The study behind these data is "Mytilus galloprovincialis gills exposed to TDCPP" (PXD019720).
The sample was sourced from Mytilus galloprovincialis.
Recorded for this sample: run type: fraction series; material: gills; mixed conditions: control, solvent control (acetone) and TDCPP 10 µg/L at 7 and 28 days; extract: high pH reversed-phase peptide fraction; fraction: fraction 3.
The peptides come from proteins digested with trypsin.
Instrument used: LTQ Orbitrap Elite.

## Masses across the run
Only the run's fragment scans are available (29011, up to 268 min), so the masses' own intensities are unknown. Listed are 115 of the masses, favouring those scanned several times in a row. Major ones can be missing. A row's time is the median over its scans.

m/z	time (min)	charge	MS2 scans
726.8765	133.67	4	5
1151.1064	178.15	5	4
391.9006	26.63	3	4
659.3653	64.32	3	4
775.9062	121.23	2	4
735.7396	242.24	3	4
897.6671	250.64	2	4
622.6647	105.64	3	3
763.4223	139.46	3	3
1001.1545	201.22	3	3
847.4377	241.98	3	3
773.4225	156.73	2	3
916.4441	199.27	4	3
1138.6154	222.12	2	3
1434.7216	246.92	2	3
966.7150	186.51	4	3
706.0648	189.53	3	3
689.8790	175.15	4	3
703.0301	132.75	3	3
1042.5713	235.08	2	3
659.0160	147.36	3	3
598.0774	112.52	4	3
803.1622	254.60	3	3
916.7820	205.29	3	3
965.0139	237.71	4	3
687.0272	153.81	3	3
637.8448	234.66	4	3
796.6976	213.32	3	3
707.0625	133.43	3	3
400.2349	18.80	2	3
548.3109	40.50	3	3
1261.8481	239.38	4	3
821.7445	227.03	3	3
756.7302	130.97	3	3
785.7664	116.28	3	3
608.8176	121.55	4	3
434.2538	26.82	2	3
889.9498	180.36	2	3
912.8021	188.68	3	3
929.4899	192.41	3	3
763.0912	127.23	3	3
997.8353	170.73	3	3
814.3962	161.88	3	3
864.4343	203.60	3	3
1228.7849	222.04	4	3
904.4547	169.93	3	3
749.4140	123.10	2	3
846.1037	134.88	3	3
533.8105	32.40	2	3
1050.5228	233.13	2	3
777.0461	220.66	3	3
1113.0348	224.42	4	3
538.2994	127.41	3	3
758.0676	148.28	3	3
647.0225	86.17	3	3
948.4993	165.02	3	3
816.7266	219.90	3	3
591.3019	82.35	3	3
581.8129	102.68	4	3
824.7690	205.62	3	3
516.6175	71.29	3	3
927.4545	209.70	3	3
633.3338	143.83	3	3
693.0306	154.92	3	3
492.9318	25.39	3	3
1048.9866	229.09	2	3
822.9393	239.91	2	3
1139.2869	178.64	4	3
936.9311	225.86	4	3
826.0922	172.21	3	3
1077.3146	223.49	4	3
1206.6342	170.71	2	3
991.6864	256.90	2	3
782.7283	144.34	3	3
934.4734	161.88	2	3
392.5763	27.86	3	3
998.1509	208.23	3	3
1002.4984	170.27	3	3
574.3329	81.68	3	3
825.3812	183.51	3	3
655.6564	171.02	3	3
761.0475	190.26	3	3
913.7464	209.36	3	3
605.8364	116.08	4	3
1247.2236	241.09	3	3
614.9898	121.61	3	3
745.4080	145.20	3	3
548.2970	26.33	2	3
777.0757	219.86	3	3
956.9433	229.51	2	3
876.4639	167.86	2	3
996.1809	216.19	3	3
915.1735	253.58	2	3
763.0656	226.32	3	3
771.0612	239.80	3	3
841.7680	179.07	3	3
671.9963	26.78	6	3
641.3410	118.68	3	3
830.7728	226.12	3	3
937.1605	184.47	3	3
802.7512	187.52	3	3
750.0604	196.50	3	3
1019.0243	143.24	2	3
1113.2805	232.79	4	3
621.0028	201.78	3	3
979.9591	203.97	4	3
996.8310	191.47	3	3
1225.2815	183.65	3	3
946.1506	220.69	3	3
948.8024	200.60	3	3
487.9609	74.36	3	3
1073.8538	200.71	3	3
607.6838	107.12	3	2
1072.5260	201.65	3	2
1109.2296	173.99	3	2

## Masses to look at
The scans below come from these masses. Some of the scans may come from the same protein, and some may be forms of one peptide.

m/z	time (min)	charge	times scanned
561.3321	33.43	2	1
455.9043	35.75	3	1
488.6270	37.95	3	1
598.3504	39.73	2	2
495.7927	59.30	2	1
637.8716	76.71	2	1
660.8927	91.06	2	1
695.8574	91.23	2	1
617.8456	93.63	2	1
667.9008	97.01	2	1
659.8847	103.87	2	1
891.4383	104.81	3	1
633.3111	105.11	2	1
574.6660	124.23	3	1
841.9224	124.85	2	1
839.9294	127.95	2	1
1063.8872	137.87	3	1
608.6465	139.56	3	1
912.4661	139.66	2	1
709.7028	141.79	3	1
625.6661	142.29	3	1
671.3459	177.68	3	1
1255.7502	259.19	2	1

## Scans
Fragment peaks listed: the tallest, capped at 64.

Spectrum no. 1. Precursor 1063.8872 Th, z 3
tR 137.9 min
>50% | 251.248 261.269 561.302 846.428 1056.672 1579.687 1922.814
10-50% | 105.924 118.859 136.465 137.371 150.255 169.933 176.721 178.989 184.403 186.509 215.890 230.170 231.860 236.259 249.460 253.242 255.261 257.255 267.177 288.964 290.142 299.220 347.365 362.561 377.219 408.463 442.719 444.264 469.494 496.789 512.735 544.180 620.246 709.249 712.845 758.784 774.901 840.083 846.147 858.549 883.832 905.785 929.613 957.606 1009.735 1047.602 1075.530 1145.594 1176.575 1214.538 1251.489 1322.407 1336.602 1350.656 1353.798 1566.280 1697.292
Best candidate: (tmt)-VDK(tmt)GVVPLAGTDNEC(cam)TTQGLDGLSER
How sure: 90%
Source protein: Fructose-bisphosphate aldolase (MGAL_10B028849, A0A8B6BVI8)
Peak labels:
y5: 561.302
y8: 846.428
y10: 1075.530
y11: 1176.575
y12: 1336.602
y14: 1579.687
b2: 444.264
b4: 858.549
b5: 957.606
b6: 1056.672
a5: 929.613
whole tag: 230.170

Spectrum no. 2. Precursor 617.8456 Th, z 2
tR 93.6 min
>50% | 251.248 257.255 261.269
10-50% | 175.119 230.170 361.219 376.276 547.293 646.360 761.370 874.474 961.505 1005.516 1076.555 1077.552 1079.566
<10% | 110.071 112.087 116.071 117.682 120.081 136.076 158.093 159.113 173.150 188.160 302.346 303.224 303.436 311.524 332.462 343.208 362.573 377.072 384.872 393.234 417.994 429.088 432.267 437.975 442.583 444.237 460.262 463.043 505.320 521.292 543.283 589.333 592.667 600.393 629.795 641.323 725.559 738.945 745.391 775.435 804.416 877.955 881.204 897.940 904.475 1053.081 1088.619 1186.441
Best candidate: (tmt)-TESVLDSVR
How sure: 99%
Source protein: Uncharacterized protein (MGAL_10B031123, A0A8B6G7P5)
Peak labels:
y1: 175.119
y3: 361.219
y5: 589.333
y7: 775.435
y8: 904.475
b2: 460.262
b3: 547.293
b4: 646.360
b6: 874.474
b7: 961.505
y1-17: 158.093
y3-18: 343.208
a1: 303.224
a2: 432.267
imm(R-17): 112.087
whole tag: 230.170

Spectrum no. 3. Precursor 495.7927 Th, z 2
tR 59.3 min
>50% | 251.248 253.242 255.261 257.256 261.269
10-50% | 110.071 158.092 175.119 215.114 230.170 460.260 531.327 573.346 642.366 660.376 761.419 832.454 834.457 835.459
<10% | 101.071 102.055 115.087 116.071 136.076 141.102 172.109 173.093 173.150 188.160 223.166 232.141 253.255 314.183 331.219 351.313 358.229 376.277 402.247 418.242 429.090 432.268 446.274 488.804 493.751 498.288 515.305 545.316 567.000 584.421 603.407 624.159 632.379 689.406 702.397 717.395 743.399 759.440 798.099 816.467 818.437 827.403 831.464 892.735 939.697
Best candidate: (tmt)-TEISVGR
How sure: 95%
Source protein: Long-chain-acyl-CoA dehydrogenase (MGAL_10B011038, A0A8B6FHR5)
Peak labels:
y1: 175.119
y2: 232.141
y4: 418.242
y5: 531.327
b1: 331.219
b2: 460.260
b3: 573.346
b4: 660.376
b5: 759.440
b6: 816.467
y1-17: 158.092
y2-17: 215.114
y3-17: 314.183
b4-18: 642.366
a2: 432.268
a4: 632.379
imm(E): 102.055
whole tag: 230.170

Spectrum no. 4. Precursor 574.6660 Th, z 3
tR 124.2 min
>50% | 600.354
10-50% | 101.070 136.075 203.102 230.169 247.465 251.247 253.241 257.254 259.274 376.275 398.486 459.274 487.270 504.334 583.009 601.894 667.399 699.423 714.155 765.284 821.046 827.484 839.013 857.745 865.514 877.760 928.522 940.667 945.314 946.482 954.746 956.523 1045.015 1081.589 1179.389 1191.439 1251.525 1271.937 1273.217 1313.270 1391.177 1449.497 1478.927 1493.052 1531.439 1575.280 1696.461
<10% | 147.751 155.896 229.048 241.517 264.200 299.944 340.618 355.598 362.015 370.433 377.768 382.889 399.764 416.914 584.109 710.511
Best candidate: (tmt)-EGALVQEVYQK(tmt)
How sure: 99%
Source protein: Alpha-mannosidase (MGAL_10B028265, A0A8B6FCA2)
Peak labels:
y1: 376.275
y2: 504.334
y3: 667.399
b3: 487.270
b4: 600.354
b5: 699.423
b6: 827.484
b7: 956.523
a3: 459.274
imm(Q): 101.070
imm(Y): 136.075
whole tag: 230.169

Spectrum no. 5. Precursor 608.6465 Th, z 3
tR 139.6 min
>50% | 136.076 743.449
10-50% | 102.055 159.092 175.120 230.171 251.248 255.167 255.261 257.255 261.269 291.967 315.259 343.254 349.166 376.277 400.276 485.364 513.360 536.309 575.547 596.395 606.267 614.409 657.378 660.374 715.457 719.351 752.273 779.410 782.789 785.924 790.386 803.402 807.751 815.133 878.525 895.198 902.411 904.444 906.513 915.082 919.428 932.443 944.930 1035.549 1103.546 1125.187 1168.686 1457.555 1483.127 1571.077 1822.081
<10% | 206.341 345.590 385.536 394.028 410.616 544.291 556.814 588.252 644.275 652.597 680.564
Best candidate: (tmt)-LSEEDELGWC(cam)K(tmt)
How sure: 99%
Source protein: Protein kinase C and casein kinase substrate in neurons protein (MGAL_10B024475, A0A8B6CA66)
Peak labels:
y1: 376.277
y2: 536.309
y4: 779.410
b1: 343.254
b5: 803.402
b6: 932.443
a1: 315.259
a6: 904.444
imm(E): 102.055
imm(W): 159.092
whole tag: 230.171

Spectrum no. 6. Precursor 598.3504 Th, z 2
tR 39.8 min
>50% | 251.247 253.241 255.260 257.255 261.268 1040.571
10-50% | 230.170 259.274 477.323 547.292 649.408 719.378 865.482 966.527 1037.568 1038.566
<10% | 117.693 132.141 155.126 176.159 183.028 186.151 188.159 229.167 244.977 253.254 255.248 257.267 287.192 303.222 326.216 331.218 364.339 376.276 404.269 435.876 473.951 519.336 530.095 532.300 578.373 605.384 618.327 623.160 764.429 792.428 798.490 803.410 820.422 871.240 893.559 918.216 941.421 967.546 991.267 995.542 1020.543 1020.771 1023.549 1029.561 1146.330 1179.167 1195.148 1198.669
Best candidate: (tmt)-TTDATTK(tmt)
How sure: 99%
Source protein: Ankyrin repeat domain-containing protein 45 (MGAL_10B010104, A0A8B6HC94)
Peak labels:
y1: 376.276
y2: 477.323
y3: 578.373
y4: 649.408
y5: 764.429
y6: 865.482
b1: 331.218
b3: 547.292
b4: 618.327
b5: 719.378
b6: 820.422
a1: 303.222
a2: 404.269
a6: 792.428
whole tag: 230.170

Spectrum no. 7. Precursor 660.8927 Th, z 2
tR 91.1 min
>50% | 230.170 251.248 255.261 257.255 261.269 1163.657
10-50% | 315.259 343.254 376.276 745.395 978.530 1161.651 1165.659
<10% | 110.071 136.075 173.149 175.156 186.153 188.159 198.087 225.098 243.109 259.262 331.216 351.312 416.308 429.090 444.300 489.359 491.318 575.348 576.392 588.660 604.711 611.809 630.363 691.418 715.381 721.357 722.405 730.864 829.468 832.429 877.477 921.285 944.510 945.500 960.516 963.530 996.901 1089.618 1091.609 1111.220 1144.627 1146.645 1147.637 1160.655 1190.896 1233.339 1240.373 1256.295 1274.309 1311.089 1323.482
Best candidate: (tmt)-ITGEDSIK(tmt)
How sure: 99%
Source protein: Aminomethyltransferase (MGAL_10B086367, A0A8B6FVJ7)
Peak labels:
y1: 376.276
y2: 489.359
y3: 576.392
y4: 691.418
y6: 877.477
y7: 978.530
b1: 343.254
b2: 444.300
b4: 630.363
b5: 745.395
b6: 832.429
b7: 945.500
y7-18: 960.516
a1: 315.259
a2: 416.308
whole tag: 230.170

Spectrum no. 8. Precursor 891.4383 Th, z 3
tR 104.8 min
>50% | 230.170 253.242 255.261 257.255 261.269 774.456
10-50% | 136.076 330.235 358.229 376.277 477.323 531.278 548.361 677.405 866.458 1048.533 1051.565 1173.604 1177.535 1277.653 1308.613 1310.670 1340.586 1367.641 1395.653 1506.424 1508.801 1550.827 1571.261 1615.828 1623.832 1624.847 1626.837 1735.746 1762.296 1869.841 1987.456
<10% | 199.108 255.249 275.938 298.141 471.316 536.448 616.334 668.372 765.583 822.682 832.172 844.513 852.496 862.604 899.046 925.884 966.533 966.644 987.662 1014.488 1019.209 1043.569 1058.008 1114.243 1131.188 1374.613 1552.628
Best candidate: (tmt)-WDNRTEYNSPEGGYPEATK(tmt)
How sure: 99%
Source protein: RNA helicase (MGAL_10B055358, A0A8B6C6W9)
Peak labels:
y1: 376.277
y2: 477.323
y3: 548.361
y4: 677.405
y5: 774.456
y8: 1051.565
y10: 1277.653
y16^2: 1014.488
b2: 531.278
b8: 1308.613
b9: 1395.653
b7-17: 1177.535
internal-PEA: 298.141
imm(Y): 136.076
whole tag: 230.170

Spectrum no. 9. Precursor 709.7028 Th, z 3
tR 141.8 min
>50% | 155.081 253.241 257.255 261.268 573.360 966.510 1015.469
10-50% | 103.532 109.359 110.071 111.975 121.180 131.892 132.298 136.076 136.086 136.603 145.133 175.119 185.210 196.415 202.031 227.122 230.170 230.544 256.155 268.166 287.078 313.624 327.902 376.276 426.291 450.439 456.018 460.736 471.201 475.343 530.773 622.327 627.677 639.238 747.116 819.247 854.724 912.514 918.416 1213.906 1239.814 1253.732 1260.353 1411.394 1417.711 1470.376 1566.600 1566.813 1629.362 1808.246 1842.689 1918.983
Best candidate: (tmt)-PVFPQNLSPEQEDELR
How sure: 90%
Source protein: Fructose-bisphosphate aldolase (MGAL_10B028849, A0A8B6BVI8)
Peak labels:
y1: 175.119
y7: 918.416
y8: 1015.469
b2: 426.291
b3: 573.360
b6: 912.514
whole tag: 230.170

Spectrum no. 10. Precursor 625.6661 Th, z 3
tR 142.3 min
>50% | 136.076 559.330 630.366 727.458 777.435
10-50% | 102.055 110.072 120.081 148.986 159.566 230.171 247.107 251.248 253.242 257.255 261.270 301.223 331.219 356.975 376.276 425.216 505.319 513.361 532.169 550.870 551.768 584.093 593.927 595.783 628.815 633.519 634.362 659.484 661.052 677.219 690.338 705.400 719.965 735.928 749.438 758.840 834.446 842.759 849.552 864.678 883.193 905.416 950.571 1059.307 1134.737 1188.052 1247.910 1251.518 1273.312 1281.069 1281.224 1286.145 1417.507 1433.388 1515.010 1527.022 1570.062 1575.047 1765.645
Best candidate: (tmt)-TIDAFYTEAEEK(tmt)
How sure: 99%
Source protein: long-chain-fatty-acid--CoA ligase (MGAL_10B048638, A0A8B6BSQ7)
Peak labels:
y1: 376.276
y2: 505.319
y3: 634.362
y4: 705.400
y5: 834.446
b1: 331.219
b3: 559.330
b4: 630.366
b5: 777.435
a5: 749.438
imm(E): 102.055
imm(F): 120.081
imm(Y): 136.076
whole tag: 230.171

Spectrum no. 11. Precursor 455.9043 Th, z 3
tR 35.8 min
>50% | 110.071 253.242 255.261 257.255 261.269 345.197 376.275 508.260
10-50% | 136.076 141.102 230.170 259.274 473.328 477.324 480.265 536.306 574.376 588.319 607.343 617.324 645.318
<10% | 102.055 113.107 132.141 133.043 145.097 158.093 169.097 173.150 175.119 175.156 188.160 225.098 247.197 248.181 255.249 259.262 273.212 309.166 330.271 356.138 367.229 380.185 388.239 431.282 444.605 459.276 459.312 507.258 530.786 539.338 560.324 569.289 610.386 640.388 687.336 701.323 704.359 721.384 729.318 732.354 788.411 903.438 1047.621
Best candidate: (tmt)-DYHNAC(cam)K(tmt)
How sure: 99%
Source protein: Protein kinase C and casein kinase substrate in neurons protein (MGAL_10B024475, A0A8B6CA66)
Peak labels:
y1: 376.275
y2: 536.306
y3: 607.343
y4: 721.384
b1: 345.197
b2: 508.260
b3: 645.318
b4^2: 380.185
y4-17: 704.359
a2: 480.265
a3: 617.324
imm(H): 110.071
imm(C(cam)): 133.043
imm(Y): 136.076
whole tag: 230.170

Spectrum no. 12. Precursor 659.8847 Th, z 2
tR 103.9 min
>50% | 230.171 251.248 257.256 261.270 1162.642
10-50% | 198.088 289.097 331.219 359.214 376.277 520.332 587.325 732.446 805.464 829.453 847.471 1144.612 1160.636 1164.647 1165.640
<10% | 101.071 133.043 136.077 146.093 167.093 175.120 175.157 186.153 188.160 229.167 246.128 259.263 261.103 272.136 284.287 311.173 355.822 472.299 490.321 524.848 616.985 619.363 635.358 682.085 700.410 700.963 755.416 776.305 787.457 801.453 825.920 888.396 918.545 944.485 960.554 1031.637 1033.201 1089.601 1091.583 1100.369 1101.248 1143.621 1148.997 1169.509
Best candidate: (tmt)-EIDLENK(tmt)
How sure: 90%
Alternative assignments: (tmt)-ELDLENK(tmt) (10%)
The I/L forms fit the peaks equally well.
Source protein: long-chain-fatty-acid--CoA ligase (MGAL_10B048638, A0A8B6BSQ7)
Peak labels under the best match:
y1: 376.277
y2: 490.321
y3: 619.363
y4: 732.446
y5: 847.471
y6: 960.554
b1: 359.214
b2: 472.299
b3: 587.325
b4: 700.410
b5: 829.453
a1: 331.219
a5: 801.453
whole tag: 230.171

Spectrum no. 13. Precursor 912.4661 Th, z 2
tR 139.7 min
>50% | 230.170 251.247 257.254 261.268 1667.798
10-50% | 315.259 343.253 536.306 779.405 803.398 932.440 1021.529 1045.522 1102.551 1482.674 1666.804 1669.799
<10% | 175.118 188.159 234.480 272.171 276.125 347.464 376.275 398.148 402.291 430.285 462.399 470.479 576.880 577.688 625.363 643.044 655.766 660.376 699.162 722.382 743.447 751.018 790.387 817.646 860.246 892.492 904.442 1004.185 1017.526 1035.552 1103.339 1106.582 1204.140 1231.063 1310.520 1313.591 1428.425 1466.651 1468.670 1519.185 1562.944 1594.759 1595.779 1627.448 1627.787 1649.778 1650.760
Same neutral mass as scan 5, in a different charge state and at about the same time. Recurring here: scan 5's b1, b5, b6, y1, y2 and y4.
Best candidate: (tmt)-LSEEDELGWC(cam)K(tmt)
How sure: 99%
Source protein: Protein kinase C and casein kinase substrate in neurons protein (MGAL_10B024475, A0A8B6CA66)
Peak labels:
y1: 376.275
y2: 536.306
y3: 722.382
y4: 779.405
y5: 892.492
y6: 1021.529
b1: 343.253
b2: 430.285
b5: 803.398
b6: 932.440
b7: 1045.522
b8: 1102.551
a1: 315.259
a2: 402.291
a6: 904.442
a7: 1017.526
whole tag: 230.170

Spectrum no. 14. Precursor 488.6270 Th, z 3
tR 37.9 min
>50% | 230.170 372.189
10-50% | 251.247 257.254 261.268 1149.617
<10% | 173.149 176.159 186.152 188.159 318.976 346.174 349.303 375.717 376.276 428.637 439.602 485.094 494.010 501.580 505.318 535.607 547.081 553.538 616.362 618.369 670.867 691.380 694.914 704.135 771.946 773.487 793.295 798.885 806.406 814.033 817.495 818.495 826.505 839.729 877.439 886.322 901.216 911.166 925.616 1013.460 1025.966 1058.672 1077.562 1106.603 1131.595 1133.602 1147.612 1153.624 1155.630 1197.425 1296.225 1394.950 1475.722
Best candidate: (tmt)-K(tmt)ADGEEK(tmt)
How sure: 80%
Source protein: Protein kinase C and casein kinase substrate in neurons protein (MGAL_10B024475, A0A8B6CA66), if the peptide is right
Peak labels:
y1: 376.276
y2: 505.318
y4: 691.380
y5: 806.406
y6: 877.439
b3: 773.487
whole tag: 230.170

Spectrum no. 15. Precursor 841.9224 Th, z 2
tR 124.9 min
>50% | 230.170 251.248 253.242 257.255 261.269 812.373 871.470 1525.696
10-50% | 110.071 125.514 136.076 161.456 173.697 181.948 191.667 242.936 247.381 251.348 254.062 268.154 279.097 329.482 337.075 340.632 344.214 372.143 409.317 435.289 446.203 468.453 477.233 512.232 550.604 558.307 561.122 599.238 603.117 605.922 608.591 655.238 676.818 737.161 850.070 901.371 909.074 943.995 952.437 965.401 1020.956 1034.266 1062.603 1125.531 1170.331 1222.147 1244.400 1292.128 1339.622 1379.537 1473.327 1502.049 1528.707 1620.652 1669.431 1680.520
Best candidate: (tmt)-NVDVVDYVC(cam)QSR
How sure: 90%
Source protein: Tyrosine-protein kinase (MGAL_10B061518, A0A8B6GTZ4)
Peak labels:
y6: 812.373
y9: 1125.531
y11: 1339.622
b1: 344.214
b3: 558.307
b6: 871.470
imm(Y): 136.076
whole tag: 230.170

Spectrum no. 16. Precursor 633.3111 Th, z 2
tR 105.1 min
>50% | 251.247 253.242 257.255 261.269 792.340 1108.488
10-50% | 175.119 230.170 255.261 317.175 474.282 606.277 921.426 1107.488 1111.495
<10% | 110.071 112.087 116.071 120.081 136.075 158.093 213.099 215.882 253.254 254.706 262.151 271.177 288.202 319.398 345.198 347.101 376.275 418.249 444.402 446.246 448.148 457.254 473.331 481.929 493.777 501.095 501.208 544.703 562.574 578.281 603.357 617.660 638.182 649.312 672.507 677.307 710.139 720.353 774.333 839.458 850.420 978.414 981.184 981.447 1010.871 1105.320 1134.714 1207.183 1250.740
Best candidate: (tmt)-DTC(cam)ADWLR
How sure: 99%
Source protein: Cytoplasmic FMR1-interacting protein (MGAL_10B046681, A0A8B6F6V8)
Peak labels:
y1: 175.119
y2: 288.202
y3: 474.282
y7: 921.426
b1: 345.198
b2: 446.246
b3: 606.277
b4: 677.307
b5: 792.340
b6: 978.414
y1-17: 158.093
y2-17: 271.177
y3-17: 457.254
b5-18: 774.333
a2: 418.249
a3: 578.281
internal-C(cam)AD: 347.101
internal-TC(cam)AD: 448.148
imm(R-17): 112.087
whole tag: 230.170

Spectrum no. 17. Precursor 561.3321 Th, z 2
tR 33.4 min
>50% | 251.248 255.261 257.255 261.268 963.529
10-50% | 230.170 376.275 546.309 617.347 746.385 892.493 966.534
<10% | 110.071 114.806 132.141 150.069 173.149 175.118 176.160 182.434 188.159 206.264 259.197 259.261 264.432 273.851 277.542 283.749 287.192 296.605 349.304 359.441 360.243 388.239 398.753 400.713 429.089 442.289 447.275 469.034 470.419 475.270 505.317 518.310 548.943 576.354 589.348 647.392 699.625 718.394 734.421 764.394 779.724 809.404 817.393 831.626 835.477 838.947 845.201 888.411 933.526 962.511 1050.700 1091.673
Best candidate: no confident match

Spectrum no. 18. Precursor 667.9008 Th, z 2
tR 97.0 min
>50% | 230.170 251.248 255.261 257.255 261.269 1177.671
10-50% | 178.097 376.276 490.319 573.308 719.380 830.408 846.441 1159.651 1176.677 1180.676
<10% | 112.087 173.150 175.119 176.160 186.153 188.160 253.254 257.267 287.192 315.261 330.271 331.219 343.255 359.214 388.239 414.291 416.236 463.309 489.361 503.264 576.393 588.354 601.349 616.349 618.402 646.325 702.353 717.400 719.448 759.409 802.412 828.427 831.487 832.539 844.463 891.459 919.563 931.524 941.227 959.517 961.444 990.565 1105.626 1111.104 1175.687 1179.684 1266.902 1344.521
Best candidate: (tmt)-GESLTEIK(tmt)
How sure: 90%
Source protein: VWFD domain-containing protein (MGAL_10B075027, A0A8B6DL53)
Peak labels:
y1: 376.276
y2: 489.361
y3: 618.402
y4: 719.448
y5: 832.539
y6: 919.563
b1: 287.192
b2: 416.236
b3: 503.264
b4: 616.349
b5: 717.400
b6: 846.441
b7: 959.517
b6-18: 828.427
a2: 388.239
a4: 588.354
a7: 931.524
whole tag: 230.170

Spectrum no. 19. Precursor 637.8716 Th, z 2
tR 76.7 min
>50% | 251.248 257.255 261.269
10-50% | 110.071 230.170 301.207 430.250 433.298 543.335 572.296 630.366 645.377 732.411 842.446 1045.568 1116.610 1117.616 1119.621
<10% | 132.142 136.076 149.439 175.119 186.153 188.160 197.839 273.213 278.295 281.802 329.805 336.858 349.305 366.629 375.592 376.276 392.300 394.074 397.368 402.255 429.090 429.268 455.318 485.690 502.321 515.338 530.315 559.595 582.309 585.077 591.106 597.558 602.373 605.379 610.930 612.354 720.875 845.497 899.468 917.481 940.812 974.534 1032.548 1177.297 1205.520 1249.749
Best candidate: (tmt)-AELSPDGK(tmt)
How sure: 99%
Source protein: Very long-chain specific acyl-CoA dehydrogenase, mitochondrial (MGAL_10B037094, A0A8B6BWA9)
Peak labels:
y1: 376.276
y2: 433.298
y4: 645.377
y5: 732.411
y6: 845.497
y7: 974.534
b1: 301.207
b2: 430.250
b3: 543.335
b4: 630.366
b6: 842.446
b7: 899.468
y3-18: 530.315
b4-18: 612.354
a1: 273.213
a2: 402.255
a3: 515.338
a4: 602.373
whole tag: 230.170

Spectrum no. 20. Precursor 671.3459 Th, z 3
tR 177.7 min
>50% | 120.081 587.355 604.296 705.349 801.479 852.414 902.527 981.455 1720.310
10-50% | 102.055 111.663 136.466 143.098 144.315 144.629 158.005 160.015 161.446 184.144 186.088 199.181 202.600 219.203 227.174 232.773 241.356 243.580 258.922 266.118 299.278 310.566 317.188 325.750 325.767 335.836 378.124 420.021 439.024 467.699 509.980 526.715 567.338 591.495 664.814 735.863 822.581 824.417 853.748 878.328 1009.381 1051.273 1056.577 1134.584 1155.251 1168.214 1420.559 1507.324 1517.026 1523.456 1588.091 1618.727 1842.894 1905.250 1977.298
Best candidate: (tmt)-C(cam)VDTFEETTLGEIIR
How sure: 99%
Source protein: RNA helicase (MGAL_10B055358, A0A8B6C6W9)
Peak labels:
y5: 587.355
y7: 801.479
y8: 902.527
b3: 604.296
b4: 705.349
b5: 852.414
b6: 981.455
a5: 824.417
imm(E): 102.055
imm(F): 120.081

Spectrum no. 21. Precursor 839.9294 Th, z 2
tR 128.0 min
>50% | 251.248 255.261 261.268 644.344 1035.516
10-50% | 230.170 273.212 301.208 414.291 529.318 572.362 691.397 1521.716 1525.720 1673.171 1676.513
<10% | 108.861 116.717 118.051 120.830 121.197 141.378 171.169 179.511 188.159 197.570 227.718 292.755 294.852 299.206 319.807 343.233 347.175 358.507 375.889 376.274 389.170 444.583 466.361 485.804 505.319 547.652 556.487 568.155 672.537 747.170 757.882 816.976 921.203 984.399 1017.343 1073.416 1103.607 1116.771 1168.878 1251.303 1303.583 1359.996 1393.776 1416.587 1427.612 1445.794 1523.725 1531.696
Best candidate: (tmt)-ALDDPSC(cam)WEK(tmt)
How sure: 99%
Source protein: Coatomer subunit alpha (MGAL_10B085042, A0A8B6EAM9)
Peak labels:
y1: 376.274
y2: 505.319
y3: 691.397
y6: 1035.516
b1: 301.208
b2: 414.291
b3: 529.318
b4: 644.344
b9: 1303.583
a1: 273.212
whole tag: 230.170

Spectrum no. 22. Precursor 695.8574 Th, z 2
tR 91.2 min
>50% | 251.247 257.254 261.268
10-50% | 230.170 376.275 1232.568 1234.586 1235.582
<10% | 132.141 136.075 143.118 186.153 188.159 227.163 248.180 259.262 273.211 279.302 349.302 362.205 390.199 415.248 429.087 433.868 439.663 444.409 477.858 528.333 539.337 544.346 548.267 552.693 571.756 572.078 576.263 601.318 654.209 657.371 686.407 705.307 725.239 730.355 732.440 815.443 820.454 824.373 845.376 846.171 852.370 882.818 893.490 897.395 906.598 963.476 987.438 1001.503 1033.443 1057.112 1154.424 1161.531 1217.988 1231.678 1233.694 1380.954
Best candidate: (tmt)-C(cam)GEEFYK(tmt)
How sure: 90%
Source protein: Protein kinase C and casein kinase substrate in neurons protein (MGAL_10B024475, A0A8B6CA66)
Peak labels:
y1: 376.275
y2: 539.337
y3: 686.407
y4: 815.443
y6: 1001.503
b1: 390.199
b3: 576.263
b4: 705.307
b5: 852.370
a1: 362.205
a3: 548.267
a5: 824.373
imm(Y): 136.075
whole tag: 230.170

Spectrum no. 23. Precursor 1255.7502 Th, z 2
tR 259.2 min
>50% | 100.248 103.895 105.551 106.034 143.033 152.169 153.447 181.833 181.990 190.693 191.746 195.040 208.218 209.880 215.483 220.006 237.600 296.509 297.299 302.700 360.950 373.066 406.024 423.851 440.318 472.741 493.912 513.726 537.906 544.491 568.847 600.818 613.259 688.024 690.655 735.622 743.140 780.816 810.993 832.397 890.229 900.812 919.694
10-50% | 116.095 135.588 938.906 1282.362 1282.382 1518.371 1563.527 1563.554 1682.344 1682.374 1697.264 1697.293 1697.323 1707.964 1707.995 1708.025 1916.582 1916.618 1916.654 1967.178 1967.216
Best candidate: unidentified

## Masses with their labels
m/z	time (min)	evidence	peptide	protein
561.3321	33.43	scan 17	not assigned	-
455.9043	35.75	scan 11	(tmt)-DYHNAC(cam)K(tmt)	Protein kinase C and casein kinase substrate in neurons protein (A0A8B6CA66)
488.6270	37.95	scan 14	(tmt)-K(tmt)ADGEEK(tmt) (uncertain)	Protein kinase C and casein kinase substrate in neurons protein (A0A8B6CA66), if the peptide is right
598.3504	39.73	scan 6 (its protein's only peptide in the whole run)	(tmt)-TTDATTK(tmt)	Ankyrin repeat domain-containing protein 45 (A0A8B6HC94) (rests on one peptide)
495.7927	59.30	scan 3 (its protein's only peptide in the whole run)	(tmt)-TEISVGR	Long-chain-acyl-CoA dehydrogenase (A0A8B6FHR5) (rests on one peptide)
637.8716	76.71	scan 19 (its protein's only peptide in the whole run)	(tmt)-AELSPDGK(tmt)	Very long-chain specific acyl-CoA dehydrogenase, mitochondrial (A0A8B6BWA9) (rests on one peptide)
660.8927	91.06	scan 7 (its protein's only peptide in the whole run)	(tmt)-ITGEDSIK(tmt)	Aminomethyltransferase (A0A8B6FVJ7) (rests on one peptide)
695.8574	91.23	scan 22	(tmt)-C(cam)GEEFYK(tmt)	Protein kinase C and casein kinase substrate in neurons protein (A0A8B6CA66)
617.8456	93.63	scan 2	(tmt)-TESVLDSVR	Uncharacterized protein (A0A8B6G7P5)
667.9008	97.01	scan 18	(tmt)-GESLTEIK(tmt)	VWFD domain-containing protein (A0A8B6DL53)
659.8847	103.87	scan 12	(tmt)-EIDLENK(tmt)	long-chain-fatty-acid--CoA ligase (A0A8B6BSQ7)
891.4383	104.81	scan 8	(tmt)-WDNRTEYNSPEGGYPEATK(tmt)	RNA helicase (A0A8B6C6W9)
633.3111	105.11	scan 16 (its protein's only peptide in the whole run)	(tmt)-DTC(cam)ADWLR	Cytoplasmic FMR1-interacting protein (A0A8B6F6V8) (rests on one peptide)
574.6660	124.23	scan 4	(tmt)-EGALVQEVYQK(tmt)	Alpha-mannosidase (A0A8B6FCA2)
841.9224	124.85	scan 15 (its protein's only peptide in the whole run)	(tmt)-NVDVVDYVC(cam)QSR	Tyrosine-protein kinase (A0A8B6GTZ4) (rests on one peptide)
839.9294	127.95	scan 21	(tmt)-ALDDPSC(cam)WEK(tmt)	Coatomer subunit alpha (A0A8B6EAM9)
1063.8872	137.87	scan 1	(tmt)-VDK(tmt)GVVPLAGTDNEC(cam)TTQGLDGLSER	Fructose-bisphosphate aldolase (A0A8B6BVI8)
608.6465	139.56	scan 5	(tmt)-LSEEDELGWC(cam)K(tmt)	Protein kinase C and casein kinase substrate in neurons protein (A0A8B6CA66)
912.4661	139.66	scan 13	(tmt)-LSEEDELGWC(cam)K(tmt)	Protein kinase C and casein kinase substrate in neurons protein (A0A8B6CA66)
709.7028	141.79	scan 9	(tmt)-PVFPQNLSPEQEDELR	Fructose-bisphosphate aldolase (A0A8B6BVI8)
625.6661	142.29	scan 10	(tmt)-TIDAFYTEAEEK(tmt)	long-chain-fatty-acid--CoA ligase (A0A8B6BSQ7)
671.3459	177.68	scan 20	(tmt)-C(cam)VDTFEETTLGEIIR	RNA helicase (A0A8B6C6W9)
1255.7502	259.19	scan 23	not assigned	-

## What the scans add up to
- Scans 1 and 9: 2 peptides of Fructose-bisphosphate aldolase (MGAL_10B028849, A0A8B6BVI8). These scans cover residues 4-19 and 111-136 of its 365 residues.
- Scans 5, 11, 13 and 22: 3 peptides of Protein kinase C and casein kinase substrate in neurons protein (MGAL_10B024475, A0A8B6CA66). These scans cover residues 153-159 and 542-559 of its 581 residues. Scan 14 may belong here too.
- Scans 8 and 20: 2 peptides of RNA helicase (MGAL_10B055358, A0A8B6C6W9). These scans cover residues 283-301 and 346-360 of its 820 residues.
- Scans 10 and 12: 2 peptides of long-chain-fatty-acid--CoA ligase (MGAL_10B048638, A0A8B6BSQ7). These scans cover residues 164-170 and 863-874 of its 874 residues.